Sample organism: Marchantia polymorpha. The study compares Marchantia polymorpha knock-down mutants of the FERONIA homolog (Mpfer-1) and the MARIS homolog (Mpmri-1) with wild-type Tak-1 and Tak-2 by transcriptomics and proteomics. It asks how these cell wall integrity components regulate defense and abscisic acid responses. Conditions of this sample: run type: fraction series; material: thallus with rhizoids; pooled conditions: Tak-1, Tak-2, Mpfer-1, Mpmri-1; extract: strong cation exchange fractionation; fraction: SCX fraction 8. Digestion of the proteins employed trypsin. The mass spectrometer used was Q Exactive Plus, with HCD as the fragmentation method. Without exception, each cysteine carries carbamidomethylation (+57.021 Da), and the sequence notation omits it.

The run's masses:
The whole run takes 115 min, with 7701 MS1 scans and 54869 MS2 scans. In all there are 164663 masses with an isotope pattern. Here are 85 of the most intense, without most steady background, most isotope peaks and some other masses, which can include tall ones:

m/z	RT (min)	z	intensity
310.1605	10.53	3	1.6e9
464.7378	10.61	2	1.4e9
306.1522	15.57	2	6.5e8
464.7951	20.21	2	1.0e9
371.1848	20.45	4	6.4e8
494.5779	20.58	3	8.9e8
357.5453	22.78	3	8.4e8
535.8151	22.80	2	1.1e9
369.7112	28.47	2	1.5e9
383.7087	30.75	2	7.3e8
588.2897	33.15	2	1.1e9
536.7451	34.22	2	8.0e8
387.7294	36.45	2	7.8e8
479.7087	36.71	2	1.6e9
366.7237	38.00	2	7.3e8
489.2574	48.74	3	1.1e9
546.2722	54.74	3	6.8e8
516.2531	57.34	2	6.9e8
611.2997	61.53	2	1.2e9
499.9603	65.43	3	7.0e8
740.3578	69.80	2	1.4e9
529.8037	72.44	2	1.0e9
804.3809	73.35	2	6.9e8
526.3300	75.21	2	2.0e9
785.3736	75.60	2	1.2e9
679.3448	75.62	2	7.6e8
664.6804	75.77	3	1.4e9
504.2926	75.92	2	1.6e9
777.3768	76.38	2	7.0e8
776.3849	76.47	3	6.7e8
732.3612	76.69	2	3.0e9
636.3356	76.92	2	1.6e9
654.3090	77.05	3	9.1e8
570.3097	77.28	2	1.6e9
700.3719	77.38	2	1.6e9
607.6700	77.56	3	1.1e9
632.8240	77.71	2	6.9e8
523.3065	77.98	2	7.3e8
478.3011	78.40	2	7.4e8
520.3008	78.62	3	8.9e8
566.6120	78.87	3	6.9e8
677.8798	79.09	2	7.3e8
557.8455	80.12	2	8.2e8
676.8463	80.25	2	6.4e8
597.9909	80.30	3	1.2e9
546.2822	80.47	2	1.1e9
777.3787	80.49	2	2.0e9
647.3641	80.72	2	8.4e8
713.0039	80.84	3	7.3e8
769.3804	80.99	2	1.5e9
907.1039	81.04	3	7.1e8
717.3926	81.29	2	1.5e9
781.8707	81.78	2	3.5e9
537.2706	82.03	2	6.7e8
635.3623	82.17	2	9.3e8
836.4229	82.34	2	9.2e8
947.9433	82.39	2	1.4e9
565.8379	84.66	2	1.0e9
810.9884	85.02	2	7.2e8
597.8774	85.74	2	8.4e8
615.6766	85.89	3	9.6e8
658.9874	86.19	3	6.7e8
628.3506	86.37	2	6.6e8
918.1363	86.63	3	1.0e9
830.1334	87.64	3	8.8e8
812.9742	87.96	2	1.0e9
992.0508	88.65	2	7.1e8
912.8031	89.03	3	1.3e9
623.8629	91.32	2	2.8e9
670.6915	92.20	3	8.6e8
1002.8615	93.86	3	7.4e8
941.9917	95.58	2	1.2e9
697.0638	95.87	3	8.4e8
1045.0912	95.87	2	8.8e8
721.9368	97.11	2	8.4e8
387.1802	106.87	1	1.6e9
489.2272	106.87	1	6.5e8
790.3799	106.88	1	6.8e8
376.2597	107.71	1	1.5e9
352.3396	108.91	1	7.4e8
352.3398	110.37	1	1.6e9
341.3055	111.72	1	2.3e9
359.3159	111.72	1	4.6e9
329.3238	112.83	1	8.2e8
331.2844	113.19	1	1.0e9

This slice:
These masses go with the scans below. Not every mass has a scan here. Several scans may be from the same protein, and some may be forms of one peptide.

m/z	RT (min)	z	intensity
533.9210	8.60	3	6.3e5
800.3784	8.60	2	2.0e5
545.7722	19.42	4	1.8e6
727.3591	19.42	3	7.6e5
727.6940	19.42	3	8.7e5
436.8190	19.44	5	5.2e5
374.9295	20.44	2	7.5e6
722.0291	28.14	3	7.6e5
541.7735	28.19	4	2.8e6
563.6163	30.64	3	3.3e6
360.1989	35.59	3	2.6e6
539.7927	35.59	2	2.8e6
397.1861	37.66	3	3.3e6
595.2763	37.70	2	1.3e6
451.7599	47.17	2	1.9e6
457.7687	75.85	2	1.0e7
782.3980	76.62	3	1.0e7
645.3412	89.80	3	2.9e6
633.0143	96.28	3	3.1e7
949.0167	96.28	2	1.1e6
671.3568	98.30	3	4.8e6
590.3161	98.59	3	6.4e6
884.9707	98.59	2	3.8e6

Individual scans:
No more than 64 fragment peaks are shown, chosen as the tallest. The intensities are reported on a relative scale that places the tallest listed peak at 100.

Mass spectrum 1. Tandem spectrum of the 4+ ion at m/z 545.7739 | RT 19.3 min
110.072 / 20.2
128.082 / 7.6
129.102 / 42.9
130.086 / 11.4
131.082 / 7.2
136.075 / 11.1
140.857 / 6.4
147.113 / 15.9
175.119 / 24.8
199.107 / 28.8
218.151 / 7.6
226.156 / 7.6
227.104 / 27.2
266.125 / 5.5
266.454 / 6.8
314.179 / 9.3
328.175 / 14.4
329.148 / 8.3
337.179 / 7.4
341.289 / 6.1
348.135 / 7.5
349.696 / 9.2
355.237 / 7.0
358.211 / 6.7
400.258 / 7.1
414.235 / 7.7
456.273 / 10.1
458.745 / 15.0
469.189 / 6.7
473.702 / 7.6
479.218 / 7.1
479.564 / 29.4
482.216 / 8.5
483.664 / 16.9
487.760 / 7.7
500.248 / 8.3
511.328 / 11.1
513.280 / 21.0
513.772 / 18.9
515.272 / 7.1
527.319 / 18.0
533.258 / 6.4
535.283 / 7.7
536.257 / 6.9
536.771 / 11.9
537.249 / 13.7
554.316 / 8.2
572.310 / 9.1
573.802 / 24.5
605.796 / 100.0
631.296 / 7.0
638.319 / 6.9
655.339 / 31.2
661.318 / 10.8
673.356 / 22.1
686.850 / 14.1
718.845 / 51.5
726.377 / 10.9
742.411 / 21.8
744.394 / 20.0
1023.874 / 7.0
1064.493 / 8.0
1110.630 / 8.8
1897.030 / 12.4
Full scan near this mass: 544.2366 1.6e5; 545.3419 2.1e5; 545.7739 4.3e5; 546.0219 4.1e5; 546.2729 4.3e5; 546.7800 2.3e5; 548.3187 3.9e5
What each peak is:
147.11 y1
742.41 y7
605.80 y11(2+)
718.85 y13(2+)
479.56 y13(3+)
572.31 b6
673.36 b7
337.18 b7(2+)
744.39 b8
129.10 y1-18
130.09 y1-17
355.24 y3-17
314.18 y6-18(2+)
573.80 y11-64(2+)
661.32 y12-18(2+)
686.85 y13-64(2+)
655.34 b7-18
328.18 b7-18(2+)
726.38 b8-18
199.11 internal PE-28
226.16 internal PK
227.10 internal PE
469.19 internal PSHM(+15.99)
110.07 imm(H)
First choice: KVDTAGTAPEPSHM(+15.99)PESGPKK
Reliability: high, 90%
Also possible: none
From: Dihydrolipoamide acetyltransferase component of pyruvate dehydrogenase complex (AXG93_3256s1060, A0A176VKM5)

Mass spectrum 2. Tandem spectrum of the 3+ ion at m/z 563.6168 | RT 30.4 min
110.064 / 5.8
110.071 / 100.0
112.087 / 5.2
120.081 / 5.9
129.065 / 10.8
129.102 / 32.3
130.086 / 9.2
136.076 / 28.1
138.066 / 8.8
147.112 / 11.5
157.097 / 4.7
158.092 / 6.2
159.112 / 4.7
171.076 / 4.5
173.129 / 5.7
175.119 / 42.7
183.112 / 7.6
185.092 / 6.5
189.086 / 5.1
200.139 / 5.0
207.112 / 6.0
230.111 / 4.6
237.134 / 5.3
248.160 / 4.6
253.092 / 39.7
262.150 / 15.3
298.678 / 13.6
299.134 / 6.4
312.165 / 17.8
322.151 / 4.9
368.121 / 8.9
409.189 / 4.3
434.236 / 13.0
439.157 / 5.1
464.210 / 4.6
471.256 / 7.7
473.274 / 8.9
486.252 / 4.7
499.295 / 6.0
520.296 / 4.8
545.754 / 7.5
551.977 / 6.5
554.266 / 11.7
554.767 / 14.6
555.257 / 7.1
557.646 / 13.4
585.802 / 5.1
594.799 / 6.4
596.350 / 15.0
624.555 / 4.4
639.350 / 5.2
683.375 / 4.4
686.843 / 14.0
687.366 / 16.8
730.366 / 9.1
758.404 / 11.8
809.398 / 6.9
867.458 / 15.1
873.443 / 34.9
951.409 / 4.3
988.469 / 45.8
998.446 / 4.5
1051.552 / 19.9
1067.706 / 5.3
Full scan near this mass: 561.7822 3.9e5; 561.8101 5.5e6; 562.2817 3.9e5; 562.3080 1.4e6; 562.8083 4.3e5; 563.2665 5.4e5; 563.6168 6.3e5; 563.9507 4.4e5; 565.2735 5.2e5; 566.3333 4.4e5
What each peak is:
175.12 y1
499.30 y4
596.35 y5
298.68 y5(2+)
683.38 y6
867.46 y8
434.24 y8(2+)
1051.55 y10
594.80 y11(2+)
686.84 y13(2+)
730.37 y14(2+)
809.40 y16(2+)
129.07 b2
230.11 b3
158.09 y1-17
585.80 y11-18(2+)
299.13 b4-18
322.15 internal PSH
110.07 imm(H)
112.09 imm(R-17)
First choice: AGTSPSHPSPSSPPQVR
Reliability: very high, 99%
Also possible: none
From: Dihydrolipoamide acetyltransferase component of pyruvate dehydrogenase complex (AXG93_3256s1060, A0A176VKM5)

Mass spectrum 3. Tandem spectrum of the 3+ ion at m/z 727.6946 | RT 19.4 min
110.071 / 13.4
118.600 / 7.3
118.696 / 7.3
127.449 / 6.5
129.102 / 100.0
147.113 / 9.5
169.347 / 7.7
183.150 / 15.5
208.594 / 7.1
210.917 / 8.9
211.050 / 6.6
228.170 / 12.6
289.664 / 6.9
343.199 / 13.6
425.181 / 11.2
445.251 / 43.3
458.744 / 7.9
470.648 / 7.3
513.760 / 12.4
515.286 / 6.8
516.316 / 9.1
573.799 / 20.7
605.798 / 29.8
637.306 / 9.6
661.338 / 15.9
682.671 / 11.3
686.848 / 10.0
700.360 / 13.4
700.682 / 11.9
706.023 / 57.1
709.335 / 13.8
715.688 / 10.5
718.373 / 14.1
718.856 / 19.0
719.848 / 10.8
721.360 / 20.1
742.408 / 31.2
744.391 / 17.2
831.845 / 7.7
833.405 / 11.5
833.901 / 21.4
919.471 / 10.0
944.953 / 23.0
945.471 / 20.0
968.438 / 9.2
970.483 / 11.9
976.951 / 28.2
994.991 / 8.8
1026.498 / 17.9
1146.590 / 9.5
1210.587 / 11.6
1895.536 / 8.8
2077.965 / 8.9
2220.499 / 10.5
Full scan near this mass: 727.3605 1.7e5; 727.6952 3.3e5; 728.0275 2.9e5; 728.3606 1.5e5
What each peak is:
147.11 y1
516.32 y5
742.41 y7
1026.50 y9
513.76 y9(2+)
1210.59 y11
605.80 y11(2+)
718.86 y13(2+)
833.41 y16(2+)
976.95 y19(2+)
228.17 b2
343.20 b3
515.29 b5
744.39 b8
970.48 b10
719.85 b14(2+)
129.10 y1-18
1146.59 y11-64
573.80 y11-64(2+)
686.85 y13-64(2+)
944.95 y19-64(2+)
968.44 y19-17(2+)
637.31 b13-18(2+)
706.02 prec-64(3+)
721.36 prec-18(3+)
110.07 imm(H)
833.90 y16(2+) isotope
First choice: KVDTAGTAPEPSHM(+15.99)PESGPKK at M+1
Reliability: high, 85%
Also possible: KVDTAGTAPEPSH(+15.99)MPESGPKK at M+1, very low, 5%
Localization is not certain.
From: Dihydrolipoamide acetyltransferase component of pyruvate dehydrogenase complex (AXG93_3256s1060, A0A176VKM5)

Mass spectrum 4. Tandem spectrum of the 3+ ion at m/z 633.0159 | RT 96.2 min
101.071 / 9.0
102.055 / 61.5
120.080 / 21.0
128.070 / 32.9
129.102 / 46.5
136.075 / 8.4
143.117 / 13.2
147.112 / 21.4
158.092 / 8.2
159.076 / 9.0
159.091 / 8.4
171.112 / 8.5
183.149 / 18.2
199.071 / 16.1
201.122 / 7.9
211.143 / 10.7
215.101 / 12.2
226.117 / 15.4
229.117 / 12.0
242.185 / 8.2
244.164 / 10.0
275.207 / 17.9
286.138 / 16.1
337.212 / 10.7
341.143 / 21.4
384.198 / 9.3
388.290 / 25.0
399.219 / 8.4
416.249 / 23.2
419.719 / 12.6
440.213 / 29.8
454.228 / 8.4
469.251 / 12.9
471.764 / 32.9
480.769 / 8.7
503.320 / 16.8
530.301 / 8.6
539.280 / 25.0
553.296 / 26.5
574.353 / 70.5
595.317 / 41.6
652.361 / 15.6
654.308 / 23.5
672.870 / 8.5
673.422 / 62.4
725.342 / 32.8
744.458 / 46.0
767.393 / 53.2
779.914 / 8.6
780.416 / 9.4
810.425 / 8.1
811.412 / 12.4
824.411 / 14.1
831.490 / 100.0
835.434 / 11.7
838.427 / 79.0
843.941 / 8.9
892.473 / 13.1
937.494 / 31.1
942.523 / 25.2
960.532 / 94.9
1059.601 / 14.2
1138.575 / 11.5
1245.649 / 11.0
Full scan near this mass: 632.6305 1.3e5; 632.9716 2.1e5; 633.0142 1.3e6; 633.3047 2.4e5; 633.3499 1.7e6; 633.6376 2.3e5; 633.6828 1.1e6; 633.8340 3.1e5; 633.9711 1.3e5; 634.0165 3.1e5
What each peak is:
147.11 y1
275.21 y2
388.29 y3
503.32 y4
574.35 y5
673.42 y6
337.21 y6(2+)
744.46 y7
831.49 y8
416.25 y8(2+)
960.53 y9
480.77 y9(2+)
1059.60 y10
530.30 y10(2+)
672.87 y13(2+)
779.91 y15(2+)
843.94 y16(2+)
892.47 y17(2+)
595.32 y17(3+)
211.14 b2
454.23 b4
553.30 b5
652.36 b6
767.39 b7
838.43 b8
937.49 b9
129.10 y1-18
942.52 y9-18
471.76 y9-18(2+)
835.43 y16-17(2+)
183.15 a2
143.12 internal AV-28
159.08 internal SA
171.11 internal AV
201.12 internal VE-28
215.10 internal DV
226.12 internal PQ
229.12 internal VE
242.19 internal LK
286.14 internal VDA
341.14 internal PQD
399.22 internal VADL
440.21 internal PQDV
539.28 internal PQDVV
654.31 internal PQDVVD
101.07 imm(Q)
102.06 imm(E)
780.42 y15(2+) isotope
First choice: LPQDVVDAVESAVADLKK
Reliability: very high, 99%
Also possible: none
From: Uncharacterized protein (AXG93_1962s1700, A0A176WF98)

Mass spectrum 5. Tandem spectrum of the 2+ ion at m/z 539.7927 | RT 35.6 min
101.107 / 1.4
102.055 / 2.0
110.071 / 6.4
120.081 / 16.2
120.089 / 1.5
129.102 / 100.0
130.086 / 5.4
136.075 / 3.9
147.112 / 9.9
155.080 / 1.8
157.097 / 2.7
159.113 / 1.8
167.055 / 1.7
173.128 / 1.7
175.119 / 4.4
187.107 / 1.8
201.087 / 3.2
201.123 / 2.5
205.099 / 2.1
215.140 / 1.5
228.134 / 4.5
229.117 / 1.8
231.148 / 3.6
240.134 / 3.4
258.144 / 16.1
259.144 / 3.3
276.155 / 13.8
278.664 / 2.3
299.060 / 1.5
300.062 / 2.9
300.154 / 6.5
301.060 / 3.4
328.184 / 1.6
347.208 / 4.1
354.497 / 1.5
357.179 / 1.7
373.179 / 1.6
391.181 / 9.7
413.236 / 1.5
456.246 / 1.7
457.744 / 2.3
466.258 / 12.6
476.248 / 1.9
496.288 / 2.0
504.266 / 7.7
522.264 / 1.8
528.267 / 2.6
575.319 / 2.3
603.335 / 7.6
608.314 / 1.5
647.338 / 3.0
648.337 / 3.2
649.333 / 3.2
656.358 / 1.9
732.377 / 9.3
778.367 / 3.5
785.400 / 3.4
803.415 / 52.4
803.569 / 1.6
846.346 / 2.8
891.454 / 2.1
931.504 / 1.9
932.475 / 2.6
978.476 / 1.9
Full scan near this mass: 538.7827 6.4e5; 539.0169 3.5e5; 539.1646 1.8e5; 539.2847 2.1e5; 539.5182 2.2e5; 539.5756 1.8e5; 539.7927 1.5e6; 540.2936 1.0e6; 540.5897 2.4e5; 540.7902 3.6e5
What each peak is:
147.11 y1
276.16 y2
391.18 y3
504.27 y4
603.34 y5
732.38 y6
931.50 y8
466.26 y8(2+)
347.21 b3
476.25 b4
575.32 b5
932.48 b8
129.10 y1-18
130.09 y1-17
258.14 y2-18
785.40 y7-18
457.74 y8-17(2+)
259.14 b2-17
201.09 internal AE
201.12 internal EV-28
229.12 internal EV
300.15 internal AEV
328.18 internal VID
413.24 internal AEVI
101.11 imm(K)
102.06 imm(E)
120.08 imm(F)
First choice: FKAEVIDEK
Reliability: very high, 99%
Also possible: none
From: Nudix hydrolase domain-containing protein (Mp_5g10980, A0AAF6BH45)

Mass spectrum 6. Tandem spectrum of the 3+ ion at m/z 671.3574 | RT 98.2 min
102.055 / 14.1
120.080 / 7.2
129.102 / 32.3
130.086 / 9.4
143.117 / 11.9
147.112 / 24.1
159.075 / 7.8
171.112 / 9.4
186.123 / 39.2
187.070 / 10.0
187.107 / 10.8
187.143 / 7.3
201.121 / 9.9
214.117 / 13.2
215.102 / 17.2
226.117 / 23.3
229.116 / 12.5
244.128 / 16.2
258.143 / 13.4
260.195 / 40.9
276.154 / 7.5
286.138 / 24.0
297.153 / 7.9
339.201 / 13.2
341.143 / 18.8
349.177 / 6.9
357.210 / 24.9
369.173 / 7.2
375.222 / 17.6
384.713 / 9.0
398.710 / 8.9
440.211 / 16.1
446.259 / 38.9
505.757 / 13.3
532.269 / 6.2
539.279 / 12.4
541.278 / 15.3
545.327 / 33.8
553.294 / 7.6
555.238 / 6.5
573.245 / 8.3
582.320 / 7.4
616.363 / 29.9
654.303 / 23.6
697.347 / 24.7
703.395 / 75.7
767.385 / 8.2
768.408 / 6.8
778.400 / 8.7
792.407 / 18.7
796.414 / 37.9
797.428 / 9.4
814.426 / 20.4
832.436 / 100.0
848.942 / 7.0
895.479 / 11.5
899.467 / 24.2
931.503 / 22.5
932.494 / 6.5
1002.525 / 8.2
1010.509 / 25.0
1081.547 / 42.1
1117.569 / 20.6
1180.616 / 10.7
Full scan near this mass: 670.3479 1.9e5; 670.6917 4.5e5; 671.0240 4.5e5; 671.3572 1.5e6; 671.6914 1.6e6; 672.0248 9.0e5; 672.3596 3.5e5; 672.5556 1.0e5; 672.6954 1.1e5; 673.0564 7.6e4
What each peak is:
147.11 y1
260.20 y2
375.22 y3
446.26 y4
545.33 y5
616.36 y6
703.40 y7
832.44 y8
931.50 y9
1117.57 y11
244.13 b2
357.21 b3
582.32 b5
697.35 b6
349.18 b6(2+)
796.41 b7
398.71 b7(2+)
895.48 b8
1010.51 b9
505.76 b9(2+)
1081.55 b10
541.28 b10(2+)
1180.62 b11
129.10 y1-18
130.09 y1-17
814.43 y8-18
226.12 b2-18
339.20 b3-18
778.40 b7-18
532.27 b10-18(2+)
143.12 internal AV-28
159.08 internal SA
171.11 internal AV
187.07 internal DA
187.11 internal DV-28
201.12 internal VE-28
215.10 internal DV
229.12 internal VE
258.14 internal SAV
286.14 internal VDA
341.14 internal PQD
440.21 internal PQDV
539.28 internal PQDVV
654.30 internal PQDVVD
102.06 imm(E)
First choice: DKLPQDVVDAVESAVADLK
Reliability: very high, 99%
Also possible: none
From: Uncharacterized protein (AXG93_1962s1700, A0A176WF98)

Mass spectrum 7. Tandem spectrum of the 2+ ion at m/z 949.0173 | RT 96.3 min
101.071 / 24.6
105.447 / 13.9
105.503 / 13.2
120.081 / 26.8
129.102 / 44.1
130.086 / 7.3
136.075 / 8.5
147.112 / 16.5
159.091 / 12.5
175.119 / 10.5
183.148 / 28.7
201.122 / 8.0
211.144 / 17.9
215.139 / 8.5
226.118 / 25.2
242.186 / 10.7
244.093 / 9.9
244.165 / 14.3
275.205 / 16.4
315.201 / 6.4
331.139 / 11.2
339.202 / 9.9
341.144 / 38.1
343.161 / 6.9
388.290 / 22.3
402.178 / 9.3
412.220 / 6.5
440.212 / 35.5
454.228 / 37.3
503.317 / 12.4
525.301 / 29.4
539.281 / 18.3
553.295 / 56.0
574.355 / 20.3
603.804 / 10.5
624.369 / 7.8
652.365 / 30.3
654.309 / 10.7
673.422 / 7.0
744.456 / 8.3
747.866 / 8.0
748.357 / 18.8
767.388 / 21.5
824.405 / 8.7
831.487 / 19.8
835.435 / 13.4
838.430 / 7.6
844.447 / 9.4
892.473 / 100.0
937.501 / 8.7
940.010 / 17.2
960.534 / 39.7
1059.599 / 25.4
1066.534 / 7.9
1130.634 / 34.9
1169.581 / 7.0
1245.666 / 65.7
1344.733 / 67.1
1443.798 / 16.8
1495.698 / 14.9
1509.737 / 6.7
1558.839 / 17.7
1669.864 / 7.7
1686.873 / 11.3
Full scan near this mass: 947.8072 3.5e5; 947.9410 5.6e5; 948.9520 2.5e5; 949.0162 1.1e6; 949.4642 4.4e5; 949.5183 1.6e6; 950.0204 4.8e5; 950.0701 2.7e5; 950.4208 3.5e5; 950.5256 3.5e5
The same neutral mass as scan 4, in a different charge state and at about the same time. Recurring here: scan 4's y4, y5, y6, y7, y8, y9, y10 and y17(2+).
What each peak is:
147.11 y1
275.21 y2
388.29 y3
503.32 y4
574.36 y5
673.42 y6
744.46 y7
831.49 y8
960.53 y9
1059.60 y10
1130.63 y11
1245.67 y12
1344.73 y13
1443.80 y14
1558.84 y15
1686.87 y16
892.47 y17(2+)
211.14 b2
339.20 b3
454.23 b4
553.30 b5
652.37 b6
767.39 b7
838.43 b8
937.50 b9
1066.53 b10
1509.74 b15
129.10 y1-18
130.09 y1-17
1669.86 y16-17
835.44 y16-17(2+)
183.15 a2
525.30 a5
624.37 a6
940.01 prec-18(2+)
226.12 internal PQ
242.19 internal LK
244.09 internal QD
341.14 internal PQD
343.16 internal QDV
440.21 internal PQDV
539.28 internal PQDVV
654.31 internal PQDVVD
101.07 imm(Q)
First choice: LPQDVVDAVESAVADLKK
Reliability: very high, 99%
Also possible: none
From: Uncharacterized protein (AXG93_1962s1700, A0A176WF98)

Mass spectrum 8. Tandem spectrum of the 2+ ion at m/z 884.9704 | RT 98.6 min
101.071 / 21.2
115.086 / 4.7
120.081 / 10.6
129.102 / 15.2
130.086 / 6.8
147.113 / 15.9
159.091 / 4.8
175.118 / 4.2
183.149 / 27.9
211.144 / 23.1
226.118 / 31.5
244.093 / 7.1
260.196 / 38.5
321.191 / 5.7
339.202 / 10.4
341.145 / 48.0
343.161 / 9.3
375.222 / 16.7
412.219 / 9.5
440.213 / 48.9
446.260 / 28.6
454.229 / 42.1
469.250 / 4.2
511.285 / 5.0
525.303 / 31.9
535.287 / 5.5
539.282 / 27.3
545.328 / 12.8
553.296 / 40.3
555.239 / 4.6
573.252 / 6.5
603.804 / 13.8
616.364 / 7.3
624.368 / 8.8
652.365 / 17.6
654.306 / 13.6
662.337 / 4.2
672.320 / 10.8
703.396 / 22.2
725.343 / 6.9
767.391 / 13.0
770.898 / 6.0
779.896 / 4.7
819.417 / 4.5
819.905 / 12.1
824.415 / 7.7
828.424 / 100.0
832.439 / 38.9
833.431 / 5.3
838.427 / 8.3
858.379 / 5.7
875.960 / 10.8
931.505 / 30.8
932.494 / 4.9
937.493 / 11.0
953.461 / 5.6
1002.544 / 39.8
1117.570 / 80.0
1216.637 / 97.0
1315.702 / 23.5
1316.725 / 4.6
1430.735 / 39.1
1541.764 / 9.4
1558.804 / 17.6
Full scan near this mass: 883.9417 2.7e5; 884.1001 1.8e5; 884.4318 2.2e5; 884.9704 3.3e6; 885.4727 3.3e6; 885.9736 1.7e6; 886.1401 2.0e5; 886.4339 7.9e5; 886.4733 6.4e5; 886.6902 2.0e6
Compared with scan 7, this peptide measures about 128.09 Da lighter. Shared peaks include that scan's b3, b4, b5, b6, b7, b8, b9 and y1. Moved by the same mass: that scan's y3 to 260.20 (y2 here), y4 to 375.22 (y3 here), y5 to 446.26 (y4 here), y6 to 545.33 (y5 here), y7 to 616.36 (y6 here).
What each peak is:
147.11 y1
260.20 y2
375.22 y3
446.26 y4
545.33 y5
616.36 y6
703.40 y7
832.44 y8
931.51 y9
1002.54 y10
1117.57 y11
1216.64 y12
1315.70 y13
1430.74 y14
1558.80 y15
779.90 y15(2+)
828.42 y16(2+)
211.14 b2
339.20 b3
454.23 b4
553.30 b5
652.37 b6
767.39 b7
838.43 b8
937.49 b9
129.10 y1-18
130.09 y1-17
1541.76 y15-17
770.90 y15-18(2+)
819.42 y16-18(2+)
819.91 y16-17(2+)
321.19 b3-18
535.29 b5-18
183.15 a2
525.30 a5
624.37 a6
875.96 prec-18(2+)
226.12 internal PQ
244.09 internal QD
341.15 internal PQD
343.16 internal QDV
440.21 internal PQDV
539.28 internal PQDVV
654.31 internal PQDVVD
101.07 imm(Q)
First choice: LPQDVVDAVESAVADLK
Reliability: very high, 99%
Also possible: none
From: Uncharacterized protein (AXG93_1962s1700, A0A176WF98)

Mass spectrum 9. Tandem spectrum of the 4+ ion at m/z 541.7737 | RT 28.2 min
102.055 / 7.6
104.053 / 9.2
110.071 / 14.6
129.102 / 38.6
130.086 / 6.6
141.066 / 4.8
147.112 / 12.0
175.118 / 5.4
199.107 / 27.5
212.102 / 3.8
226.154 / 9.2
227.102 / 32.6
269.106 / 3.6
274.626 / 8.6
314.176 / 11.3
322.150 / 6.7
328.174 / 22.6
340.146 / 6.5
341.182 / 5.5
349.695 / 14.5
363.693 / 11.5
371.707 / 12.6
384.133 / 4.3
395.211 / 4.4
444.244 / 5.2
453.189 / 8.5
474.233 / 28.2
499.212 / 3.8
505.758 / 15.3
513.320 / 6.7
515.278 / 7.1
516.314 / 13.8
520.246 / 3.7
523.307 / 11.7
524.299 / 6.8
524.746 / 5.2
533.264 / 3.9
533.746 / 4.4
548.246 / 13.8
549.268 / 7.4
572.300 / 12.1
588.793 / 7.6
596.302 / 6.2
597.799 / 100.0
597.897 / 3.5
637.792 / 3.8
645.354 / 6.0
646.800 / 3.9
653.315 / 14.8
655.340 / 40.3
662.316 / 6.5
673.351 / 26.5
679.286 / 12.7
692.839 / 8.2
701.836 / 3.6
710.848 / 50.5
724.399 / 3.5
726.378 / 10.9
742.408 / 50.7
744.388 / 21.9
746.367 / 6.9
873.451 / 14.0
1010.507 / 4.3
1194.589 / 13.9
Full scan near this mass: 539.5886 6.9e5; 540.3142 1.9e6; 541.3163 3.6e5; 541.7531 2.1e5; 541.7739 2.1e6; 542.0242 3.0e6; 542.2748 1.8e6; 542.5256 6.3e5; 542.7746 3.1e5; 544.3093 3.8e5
Relative to scan 1, this peptide measures about 16.00 Da lighter. Shared peaks include scan 1's b6, b7, b8, y1 and y7. Shifted by that mass, divided by the ion's charge: that scan's y11(2+) to 597.80, y13(2+) to 710.85, y13(3+) to 474.23.
What each peak is:
147.11 y1
516.31 y5
645.35 y6
742.41 y7
371.71 y7(2+)
873.45 y8
1010.51 y9
505.76 y9(2+)
549.27 y10(2+)
1194.59 y11
597.80 y11(2+)
662.32 y12(2+)
710.85 y13(2+)
474.23 y13(3+)
746.37 y14(2+)
444.24 b4
515.28 b5
572.30 b6
673.35 b7
744.39 b8
129.10 y1-18
130.09 y1-17
314.18 y6-18(2+)
724.40 y7-18
588.79 y11-18(2+)
653.32 y12-18(2+)
701.84 y13-18(2+)
655.34 b7-18
328.17 b7-18(2+)
726.38 b8-18
363.69 b8-18(2+)
199.11 internal PE-28
226.15 internal PK
227.10 internal PE
269.11 internal HM
322.15 internal PSH
453.19 internal PSHM
548.25 internal PEPSH
596.30 internal PESGPK
679.29 internal PEPSHM
102.06 imm(E)
104.05 imm(M)
110.07 imm(H)
First choice: KVDTAGTAPEPSHMPESGPKK
Reliability: very high, 99%
Also possible: none
From: Dihydrolipoamide acetyltransferase component of pyruvate dehydrogenase complex (AXG93_3256s1060, A0A176VKM5)

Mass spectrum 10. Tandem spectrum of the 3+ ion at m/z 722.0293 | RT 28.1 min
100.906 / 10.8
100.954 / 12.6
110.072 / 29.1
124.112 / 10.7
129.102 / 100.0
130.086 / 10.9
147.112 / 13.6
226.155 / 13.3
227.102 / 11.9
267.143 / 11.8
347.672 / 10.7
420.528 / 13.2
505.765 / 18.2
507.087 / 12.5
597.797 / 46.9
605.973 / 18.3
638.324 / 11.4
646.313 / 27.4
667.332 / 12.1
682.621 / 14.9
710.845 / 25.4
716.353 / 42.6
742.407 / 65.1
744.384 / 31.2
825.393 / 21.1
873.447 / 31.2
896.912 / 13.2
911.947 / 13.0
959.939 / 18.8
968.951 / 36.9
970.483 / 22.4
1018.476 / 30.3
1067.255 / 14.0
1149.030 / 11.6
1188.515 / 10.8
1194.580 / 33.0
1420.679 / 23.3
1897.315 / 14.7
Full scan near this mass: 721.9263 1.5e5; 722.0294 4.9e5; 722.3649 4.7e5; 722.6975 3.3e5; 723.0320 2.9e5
The same neutral mass as scan 9, at another charge and at about the same time. Shared peaks include that scan's b8, y1, y7, y8, y11, y11(2+) and y13(2+).
What each peak is:
147.11 y1
742.41 y7
873.45 y8
1194.58 y11
597.80 y11(2+)
1420.68 y13
710.85 y13(2+)
825.39 y16(2+)
968.95 y19(2+)
1018.48 y20(2+)
744.38 b8
970.48 b10
646.31 b13(2+)
896.91 b18(2+)
129.10 y1-18
130.09 y1-17
959.94 y19-18(2+)
716.35 prec-17(3+)
226.16 internal PK
227.10 internal PE
110.07 imm(H)
First choice: KVDTAGTAPEPSHMPESGPKK
Reliability: very high, 99%
Also possible: none
From: Dihydrolipoamide acetyltransferase component of pyruvate dehydrogenase complex (AXG93_3256s1060, A0A176VKM5)

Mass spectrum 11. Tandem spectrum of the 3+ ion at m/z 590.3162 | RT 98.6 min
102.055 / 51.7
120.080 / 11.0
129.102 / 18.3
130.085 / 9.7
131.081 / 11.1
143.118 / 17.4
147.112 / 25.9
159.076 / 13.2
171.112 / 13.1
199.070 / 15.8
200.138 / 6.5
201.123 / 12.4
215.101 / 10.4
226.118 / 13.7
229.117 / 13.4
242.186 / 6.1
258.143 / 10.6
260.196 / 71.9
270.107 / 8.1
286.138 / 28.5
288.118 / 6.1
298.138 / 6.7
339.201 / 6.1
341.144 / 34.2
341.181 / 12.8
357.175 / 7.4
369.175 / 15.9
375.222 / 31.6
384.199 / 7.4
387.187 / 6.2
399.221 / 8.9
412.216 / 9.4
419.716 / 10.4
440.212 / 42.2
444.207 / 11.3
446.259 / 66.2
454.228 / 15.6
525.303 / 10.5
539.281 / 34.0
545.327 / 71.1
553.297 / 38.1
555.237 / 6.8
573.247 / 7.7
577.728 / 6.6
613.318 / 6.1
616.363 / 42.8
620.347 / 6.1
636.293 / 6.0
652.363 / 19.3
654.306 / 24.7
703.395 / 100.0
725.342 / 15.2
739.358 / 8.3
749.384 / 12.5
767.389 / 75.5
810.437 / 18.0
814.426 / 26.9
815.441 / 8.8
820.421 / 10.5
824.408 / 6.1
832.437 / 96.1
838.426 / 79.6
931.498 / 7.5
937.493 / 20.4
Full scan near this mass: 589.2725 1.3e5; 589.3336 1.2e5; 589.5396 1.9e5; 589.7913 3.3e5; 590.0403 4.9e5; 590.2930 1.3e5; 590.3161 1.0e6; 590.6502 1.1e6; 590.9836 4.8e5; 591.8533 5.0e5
The same neutral mass as scan 8, at another charge and at about the same time. The peaks in common include that scan's y2, y3, y4, y5, y6, y7, y8 and y9.
What each peak is:
147.11 y1
260.20 y2
375.22 y3
446.26 y4
545.33 y5
616.36 y6
703.40 y7
832.44 y8
931.50 y9
339.20 b3
454.23 b4
553.30 b5
652.36 b6
767.39 b7
838.43 b8
937.49 b9
129.10 y1-18
130.09 y1-17
242.19 y2-18
814.43 y8-18
749.38 b7-18
820.42 b8-18
525.30 a5
810.44 a8
131.08 internal SA-28
143.12 internal AV-28
159.08 internal SA
171.11 internal AV
201.12 internal VE-28
215.10 internal DV
226.12 internal PQ
229.12 internal VE
258.14 internal SAV
270.11 internal ESA-18
286.14 internal VDA
288.12 internal ESA
341.14 internal PQD
357.18 internal AVAD
387.19 internal AVES
399.22 internal VADL
440.21 internal PQDV
539.28 internal PQDVV
654.31 internal PQDVVD
102.06 imm(E)
First choice: LPQDVVDAVESAVADLK
Reliability: very high, 98%
Also possible: none
From: Uncharacterized protein (AXG93_1962s1700, A0A176WF98)

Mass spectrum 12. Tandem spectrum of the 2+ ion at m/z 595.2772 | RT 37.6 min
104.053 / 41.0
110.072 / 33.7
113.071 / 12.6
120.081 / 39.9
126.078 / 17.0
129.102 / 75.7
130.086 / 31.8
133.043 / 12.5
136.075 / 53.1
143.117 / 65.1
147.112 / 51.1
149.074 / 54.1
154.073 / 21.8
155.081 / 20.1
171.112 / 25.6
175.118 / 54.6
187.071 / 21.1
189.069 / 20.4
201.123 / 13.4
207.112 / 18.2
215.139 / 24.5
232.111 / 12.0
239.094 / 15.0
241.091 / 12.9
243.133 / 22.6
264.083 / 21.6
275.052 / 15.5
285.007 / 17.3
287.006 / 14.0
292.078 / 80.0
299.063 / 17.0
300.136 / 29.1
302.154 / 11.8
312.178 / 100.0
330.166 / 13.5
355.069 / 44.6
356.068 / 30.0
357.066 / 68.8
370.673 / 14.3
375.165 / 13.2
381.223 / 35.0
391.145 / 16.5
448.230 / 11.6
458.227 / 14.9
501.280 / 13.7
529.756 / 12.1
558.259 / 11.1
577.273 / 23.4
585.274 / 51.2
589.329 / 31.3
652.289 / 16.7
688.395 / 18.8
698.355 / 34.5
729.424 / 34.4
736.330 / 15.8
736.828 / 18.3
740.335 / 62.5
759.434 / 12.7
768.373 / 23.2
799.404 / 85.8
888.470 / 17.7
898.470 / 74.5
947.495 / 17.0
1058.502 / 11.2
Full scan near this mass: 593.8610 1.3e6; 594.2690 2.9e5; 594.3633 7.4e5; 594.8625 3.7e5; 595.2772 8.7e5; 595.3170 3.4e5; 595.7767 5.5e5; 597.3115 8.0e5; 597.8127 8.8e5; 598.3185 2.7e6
What each peak is:
175.12 y1
312.18 y2
585.27 y5
698.36 y6
799.40 y7
898.47 y8
1058.50 y9
529.76 y9(2+)
292.08 b2
391.15 b3
264.08 a2
104.05 imm(M)
110.07 imm(H)
133.04 imm(C(cam))
First choice: MCVTLSADHR
Reliability: very high, 99%
Also possible: none
From: Dihydrolipoamide acetyltransferase component of pyruvate dehydrogenase complex (AXG93_3256s1060, A0A176VKM5)
Further peaks fit a co-eluting peptide: LESMPESIKR, 2+, precursor 595.32. Ions: b2 243.13, b3 330.17, b5 558.26, y6 729.42, y8 947.50

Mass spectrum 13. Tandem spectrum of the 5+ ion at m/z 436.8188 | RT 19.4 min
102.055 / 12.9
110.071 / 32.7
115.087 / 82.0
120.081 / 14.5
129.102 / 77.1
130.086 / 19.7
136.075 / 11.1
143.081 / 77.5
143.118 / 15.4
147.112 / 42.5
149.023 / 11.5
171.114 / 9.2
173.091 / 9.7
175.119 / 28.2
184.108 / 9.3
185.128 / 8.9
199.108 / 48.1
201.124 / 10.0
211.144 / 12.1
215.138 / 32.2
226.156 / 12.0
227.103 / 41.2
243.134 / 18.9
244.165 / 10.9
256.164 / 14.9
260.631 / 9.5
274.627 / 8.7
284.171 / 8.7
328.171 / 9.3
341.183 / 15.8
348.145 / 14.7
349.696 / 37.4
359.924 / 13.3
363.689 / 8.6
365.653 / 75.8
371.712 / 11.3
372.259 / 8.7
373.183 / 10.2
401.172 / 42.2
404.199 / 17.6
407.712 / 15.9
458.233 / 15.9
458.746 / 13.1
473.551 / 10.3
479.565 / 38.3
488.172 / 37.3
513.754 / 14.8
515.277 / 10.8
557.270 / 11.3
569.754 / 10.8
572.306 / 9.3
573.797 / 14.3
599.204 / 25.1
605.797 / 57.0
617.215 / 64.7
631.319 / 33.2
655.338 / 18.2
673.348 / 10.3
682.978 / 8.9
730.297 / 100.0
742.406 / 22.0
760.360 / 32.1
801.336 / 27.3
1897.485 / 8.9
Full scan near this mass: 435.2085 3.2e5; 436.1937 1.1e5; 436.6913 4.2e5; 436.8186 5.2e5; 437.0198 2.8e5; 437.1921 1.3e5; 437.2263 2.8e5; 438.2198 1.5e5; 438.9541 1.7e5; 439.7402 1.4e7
Same neutral mass as scan 1, in a different charge state and at about the same time. Shared peaks include scan 1's b6, b7, y1, y7, y11(2+) and y13(3+).
What each peak is:
147.11 y1
372.26 y3
742.41 y7
371.71 y7(2+)
513.75 y9(2+)
557.27 y10(2+)
605.80 y11(2+)
404.20 y11(3+)
479.57 y13(3+)
515.28 b5
572.31 b6
673.35 b7
129.10 y1-18
130.09 y1-17
573.80 y11-64(2+)
211.14 b2-17
655.34 b7-18
328.17 b7-18(2+)
363.69 b8-18(2+)
102.06 imm(E)
110.07 imm(H)
First choice: KVDTAGTAPEPSHM(+15.99)PESGPKK
Reliability: very high, 99%
Also possible: none
From: Dihydrolipoamide acetyltransferase component of pyruvate dehydrogenase complex (AXG93_3256s1060, A0A176VKM5)

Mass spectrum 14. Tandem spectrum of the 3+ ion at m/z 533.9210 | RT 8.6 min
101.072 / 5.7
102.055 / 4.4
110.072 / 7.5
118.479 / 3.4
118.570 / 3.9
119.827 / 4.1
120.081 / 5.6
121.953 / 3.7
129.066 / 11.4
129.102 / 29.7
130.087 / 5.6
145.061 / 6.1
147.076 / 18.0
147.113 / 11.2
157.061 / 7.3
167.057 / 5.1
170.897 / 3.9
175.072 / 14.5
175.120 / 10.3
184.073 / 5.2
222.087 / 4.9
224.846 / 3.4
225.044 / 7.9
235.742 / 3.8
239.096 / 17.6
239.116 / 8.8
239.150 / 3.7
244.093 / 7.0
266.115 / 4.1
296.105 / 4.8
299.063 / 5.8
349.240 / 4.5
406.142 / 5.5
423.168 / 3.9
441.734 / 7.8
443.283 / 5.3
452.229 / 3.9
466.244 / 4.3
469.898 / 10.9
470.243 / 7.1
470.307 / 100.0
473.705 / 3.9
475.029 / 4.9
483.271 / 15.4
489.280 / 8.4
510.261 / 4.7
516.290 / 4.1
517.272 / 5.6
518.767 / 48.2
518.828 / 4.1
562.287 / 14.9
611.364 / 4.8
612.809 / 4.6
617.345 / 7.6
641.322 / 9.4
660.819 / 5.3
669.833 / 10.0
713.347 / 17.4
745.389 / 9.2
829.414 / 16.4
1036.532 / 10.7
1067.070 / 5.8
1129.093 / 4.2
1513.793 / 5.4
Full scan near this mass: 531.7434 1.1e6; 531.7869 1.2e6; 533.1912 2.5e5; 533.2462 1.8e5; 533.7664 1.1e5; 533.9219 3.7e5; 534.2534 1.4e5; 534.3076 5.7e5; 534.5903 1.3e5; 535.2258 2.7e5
What each peak is:
175.12 y1
489.28 y5
617.35 y6
441.73 y8(2+)
470.24 y9(2+)
1036.53 y10
518.77 y10(2+)
562.29 y11(2+)
612.81 y12(2+)
641.32 y13(2+)
669.83 y14(2+)
713.35 y15(2+)
175.07 b2
510.26 y10-17(2+)
660.82 y14-18(2+)
157.06 b2-18
244.09 b3-18
147.08 a2
101.07 imm(Q)
110.07 imm(H)
First choice: SSSGGTSPGHQQGAVSR
Reliability: very high, 99%
Also possible: none
From: Peroxisomal ATPase PEX6 (Mp_3g11610, A0AAF6AZR8)

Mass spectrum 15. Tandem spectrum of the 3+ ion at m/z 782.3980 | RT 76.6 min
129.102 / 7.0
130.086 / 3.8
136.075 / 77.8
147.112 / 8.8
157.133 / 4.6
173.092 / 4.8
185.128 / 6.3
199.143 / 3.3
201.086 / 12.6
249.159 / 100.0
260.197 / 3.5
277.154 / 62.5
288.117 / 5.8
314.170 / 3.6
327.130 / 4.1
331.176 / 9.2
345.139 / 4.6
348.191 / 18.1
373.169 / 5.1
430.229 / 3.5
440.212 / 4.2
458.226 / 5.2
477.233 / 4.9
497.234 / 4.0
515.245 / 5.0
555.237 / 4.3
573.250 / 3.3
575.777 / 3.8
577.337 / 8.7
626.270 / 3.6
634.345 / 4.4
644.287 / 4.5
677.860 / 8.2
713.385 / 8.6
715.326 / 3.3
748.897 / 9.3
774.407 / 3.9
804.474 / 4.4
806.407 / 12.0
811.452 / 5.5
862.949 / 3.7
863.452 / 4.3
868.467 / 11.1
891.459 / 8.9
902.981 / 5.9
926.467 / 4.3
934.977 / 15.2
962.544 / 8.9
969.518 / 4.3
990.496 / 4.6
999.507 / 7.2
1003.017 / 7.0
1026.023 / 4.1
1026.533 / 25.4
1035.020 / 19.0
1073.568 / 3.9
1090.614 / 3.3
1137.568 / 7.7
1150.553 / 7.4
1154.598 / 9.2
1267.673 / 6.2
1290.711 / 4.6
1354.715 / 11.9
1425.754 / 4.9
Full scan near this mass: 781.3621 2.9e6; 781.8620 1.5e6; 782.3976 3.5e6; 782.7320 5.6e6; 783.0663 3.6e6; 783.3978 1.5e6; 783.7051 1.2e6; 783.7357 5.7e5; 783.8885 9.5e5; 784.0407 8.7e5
What each peak is:
147.11 y1
260.20 y2
577.34 y5
811.45 y7
868.47 y8
969.52 y9
1026.53 y10
1154.60 y11
1267.67 y12
634.35 y12(2+)
1354.72 y13
677.86 y13(2+)
1425.75 y14
713.39 y14(2+)
748.90 y15(2+)
806.41 y16(2+)
862.95 y17(2+)
891.46 y18(2+)
934.98 y19(2+)
999.51 y20(2+)
1035.02 y21(2+)
277.15 b2
348.19 b3
477.23 b4
129.10 y1-18
130.09 y1-17
804.47 y8-64
962.54 y10-64
1137.57 y11-17
1290.71 y13-64
774.41 y16-64(2+)
902.98 y19-64(2+)
926.47 y19-17(2+)
990.50 y20-18(2+)
1003.02 y21-64(2+)
1026.02 y21-18(2+)
249.16 a2
157.13 internal LA-28
173.09 internal AE-28
185.13 internal LA
201.09 internal AE
288.12 internal AES
314.17 internal LAE
345.14 internal AESG
373.17 internal SGLD
136.08 imm(Y)
863.45 y17(2+) isotope
First choice: YLAESGLDAASLQGTGPHGM(+15.99)LLK
Reliability: very high, 99%
Also possible: none
From: Dihydrolipoamide acetyltransferase component of pyruvate dehydrogenase complex (AXG93_3256s1060, A0A176VKM5)

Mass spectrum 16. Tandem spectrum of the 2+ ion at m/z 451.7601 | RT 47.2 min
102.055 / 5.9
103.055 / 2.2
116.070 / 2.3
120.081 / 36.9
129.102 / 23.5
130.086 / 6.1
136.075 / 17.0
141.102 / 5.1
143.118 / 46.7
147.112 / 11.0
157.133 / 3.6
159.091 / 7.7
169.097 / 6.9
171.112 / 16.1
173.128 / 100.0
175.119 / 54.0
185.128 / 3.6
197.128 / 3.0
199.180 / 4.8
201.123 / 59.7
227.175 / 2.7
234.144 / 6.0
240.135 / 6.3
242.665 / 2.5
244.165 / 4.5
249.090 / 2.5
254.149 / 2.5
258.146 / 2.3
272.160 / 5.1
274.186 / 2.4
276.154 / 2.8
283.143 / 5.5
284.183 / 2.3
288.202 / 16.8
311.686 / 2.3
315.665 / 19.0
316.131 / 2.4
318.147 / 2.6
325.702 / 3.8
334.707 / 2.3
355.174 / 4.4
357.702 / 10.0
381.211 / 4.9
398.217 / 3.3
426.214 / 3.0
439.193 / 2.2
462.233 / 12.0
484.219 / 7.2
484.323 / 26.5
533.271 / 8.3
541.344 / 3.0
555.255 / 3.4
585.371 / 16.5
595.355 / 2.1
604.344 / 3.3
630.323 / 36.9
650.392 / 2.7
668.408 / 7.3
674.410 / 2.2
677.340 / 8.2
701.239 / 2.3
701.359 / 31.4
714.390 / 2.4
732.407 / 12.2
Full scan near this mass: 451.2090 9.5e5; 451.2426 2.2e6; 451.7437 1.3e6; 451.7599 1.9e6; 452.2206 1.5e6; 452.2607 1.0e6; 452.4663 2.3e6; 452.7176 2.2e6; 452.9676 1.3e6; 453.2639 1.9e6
What each peak is:
175.12 y1
274.19 y2
484.32 y4
242.67 y4(2+)
585.37 y5
732.41 y6
171.11 b2
318.15 b3
284.18 y5-18(2+)
668.41 y6-64
714.39 y6-18
357.70 y6-18(2+)
254.15 b3-64
143.12 a2
First choice: GLM(+15.99)TPIVR
Reliability: very high, 99%
Also possible: none
From: Dihydrolipoamide acetyltransferase component of pyruvate dehydrogenase complex (AXG93_3256s1060, A0A176VKM5)

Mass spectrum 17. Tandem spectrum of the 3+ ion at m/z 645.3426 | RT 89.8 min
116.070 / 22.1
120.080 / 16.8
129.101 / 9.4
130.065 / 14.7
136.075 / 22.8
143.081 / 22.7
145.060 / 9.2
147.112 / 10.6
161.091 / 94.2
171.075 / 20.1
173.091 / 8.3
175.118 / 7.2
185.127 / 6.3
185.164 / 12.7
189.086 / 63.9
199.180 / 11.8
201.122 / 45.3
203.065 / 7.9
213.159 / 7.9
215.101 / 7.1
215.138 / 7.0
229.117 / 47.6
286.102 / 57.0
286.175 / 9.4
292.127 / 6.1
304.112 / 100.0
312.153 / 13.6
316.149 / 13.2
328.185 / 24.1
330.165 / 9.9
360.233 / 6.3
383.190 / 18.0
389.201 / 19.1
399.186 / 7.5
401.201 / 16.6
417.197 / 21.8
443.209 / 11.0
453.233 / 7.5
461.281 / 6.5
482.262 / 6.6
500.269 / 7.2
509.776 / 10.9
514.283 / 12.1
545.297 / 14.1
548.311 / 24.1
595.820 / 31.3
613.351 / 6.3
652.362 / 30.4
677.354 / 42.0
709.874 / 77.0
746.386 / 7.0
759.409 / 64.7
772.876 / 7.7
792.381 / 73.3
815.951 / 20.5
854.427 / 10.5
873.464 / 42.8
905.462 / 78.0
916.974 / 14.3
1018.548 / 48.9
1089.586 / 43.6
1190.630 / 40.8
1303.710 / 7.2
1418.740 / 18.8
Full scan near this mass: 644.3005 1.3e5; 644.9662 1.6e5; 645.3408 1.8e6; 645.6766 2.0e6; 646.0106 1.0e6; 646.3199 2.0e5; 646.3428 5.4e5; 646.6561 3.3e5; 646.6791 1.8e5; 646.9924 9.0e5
What each peak is:
147.11 y1
360.23 y3
461.28 y4
548.31 y5
677.35 y6
792.38 y7
905.46 y8
453.23 y8(2+)
1018.55 y9
509.78 y9(2+)
1089.59 y10
545.30 y10(2+)
1190.63 y11
595.82 y11(2+)
1303.71 y12
652.36 y12(2+)
1418.74 y13
709.87 y13(2+)
759.41 y14(2+)
815.95 y15(2+)
873.46 y16(2+)
916.97 y17(2+)
189.09 b2
304.11 b3
417.20 b4
129.10 y1-18
171.08 b2-18
286.10 b3-18
399.19 b4-18
161.09 a2
389.20 a4
173.09 internal TA
185.13 internal AL
185.16 internal LV-28
201.12 internal DL-28
203.07 internal SD
213.16 internal LV
215.10 internal VD
215.14 internal LT
229.12 internal DL
286.18 internal LTA
312.15 internal DLT-18
316.15 internal SDL
328.19 internal DLV
330.17 internal DLT
401.20 internal DLTA
443.21 internal DLVD
First choice: TSDLVDLTALLDESTGRK
Reliability: very high, 99%
Also possible: none
From: Nudix hydrolase domain-containing protein (Mp_5g10980, A0AAF6BH45)

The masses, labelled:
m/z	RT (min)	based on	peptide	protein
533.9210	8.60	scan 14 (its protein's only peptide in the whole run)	SSSGGTSPGHQQGAVSR	Peroxisomal ATPase PEX6 (A0AAF6AZR8) (rests on one peptide)
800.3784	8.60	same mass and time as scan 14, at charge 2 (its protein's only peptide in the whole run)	SSSGGTSPGHQQGAVSR	Peroxisomal ATPase PEX6 (A0AAF6AZR8) (rests on one peptide)
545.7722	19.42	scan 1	KVDTAGTAPEPSHM(+15.99)PESGPKK	Dihydrolipoamide acetyltransferase component of pyruvate dehydrogenase complex (A0A176VKM5)
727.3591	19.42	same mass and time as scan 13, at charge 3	KVDTAGTAPEPSHM(+15.99)PESGPKK	Dihydrolipoamide acetyltransferase component of pyruvate dehydrogenase complex (A0A176VKM5)
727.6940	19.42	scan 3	KVDTAGTAPEPSHM(+15.99)PESGPKK at M+1 (site uncertain)	Dihydrolipoamide acetyltransferase component of pyruvate dehydrogenase complex (A0A176VKM5)
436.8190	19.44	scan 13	KVDTAGTAPEPSHM(+15.99)PESGPKK	Dihydrolipoamide acetyltransferase component of pyruvate dehydrogenase complex (A0A176VKM5)
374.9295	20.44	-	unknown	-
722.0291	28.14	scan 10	KVDTAGTAPEPSHMPESGPKK	Dihydrolipoamide acetyltransferase component of pyruvate dehydrogenase complex (A0A176VKM5)
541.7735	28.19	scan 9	KVDTAGTAPEPSHMPESGPKK	Dihydrolipoamide acetyltransferase component of pyruvate dehydrogenase complex (A0A176VKM5)
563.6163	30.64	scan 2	AGTSPSHPSPSSPPQVR	Dihydrolipoamide acetyltransferase component of pyruvate dehydrogenase complex (A0A176VKM5)
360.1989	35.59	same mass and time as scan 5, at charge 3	FKAEVIDEK	Nudix hydrolase domain-containing protein (A0AAF6BH45)
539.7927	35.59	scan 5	FKAEVIDEK	Nudix hydrolase domain-containing protein (A0AAF6BH45)
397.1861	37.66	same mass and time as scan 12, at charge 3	MCVTLSADHR	Dihydrolipoamide acetyltransferase component of pyruvate dehydrogenase complex (A0A176VKM5)
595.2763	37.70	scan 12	MCVTLSADHR	Dihydrolipoamide acetyltransferase component of pyruvate dehydrogenase complex (A0A176VKM5)
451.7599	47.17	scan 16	GLM(+15.99)TPIVR	Dihydrolipoamide acetyltransferase component of pyruvate dehydrogenase complex (A0A176VKM5)
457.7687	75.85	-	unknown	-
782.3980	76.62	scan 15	YLAESGLDAASLQGTGPHGM(+15.99)LLK	Dihydrolipoamide acetyltransferase component of pyruvate dehydrogenase complex (A0A176VKM5)
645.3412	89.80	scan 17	TSDLVDLTALLDESTGRK	Nudix hydrolase domain-containing protein (A0AAF6BH45)
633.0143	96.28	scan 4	LPQDVVDAVESAVADLKK	Uncharacterized protein (A0A176WF98)
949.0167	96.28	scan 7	LPQDVVDAVESAVADLKK	Uncharacterized protein (A0A176WF98)
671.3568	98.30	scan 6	DKLPQDVVDAVESAVADLK	Uncharacterized protein (A0A176WF98)
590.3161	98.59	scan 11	LPQDVVDAVESAVADLK	Uncharacterized protein (A0A176WF98)
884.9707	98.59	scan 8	LPQDVVDAVESAVADLK	Uncharacterized protein (A0A176WF98)

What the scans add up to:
- Scans 1, 2, 3, 9, 10, 12, 13, 15 and 16: 5 peptides of Dihydrolipoamide acetyltransferase component of pyruvate dehydrogenase complex (AXG93_3256s1060, A0A176VKM5). These scans cover residues 295-311, 815-835, 845-867, 1007-1014 and 1150-1159 of its 1185 residues.
- Scans 4, 6, 7, 8 and 11: 3 peptides of Uncharacterized protein (AXG93_1962s1700, A0A176WF98). These scans cover residues 613-632 of its 690 residues.
- Scans 5 and 17: 2 peptides of Nudix hydrolase domain-containing protein (Mp_5g10980, A0AAF6BH45). These scans cover residues 167-175 and 252-269 of its 359 residues.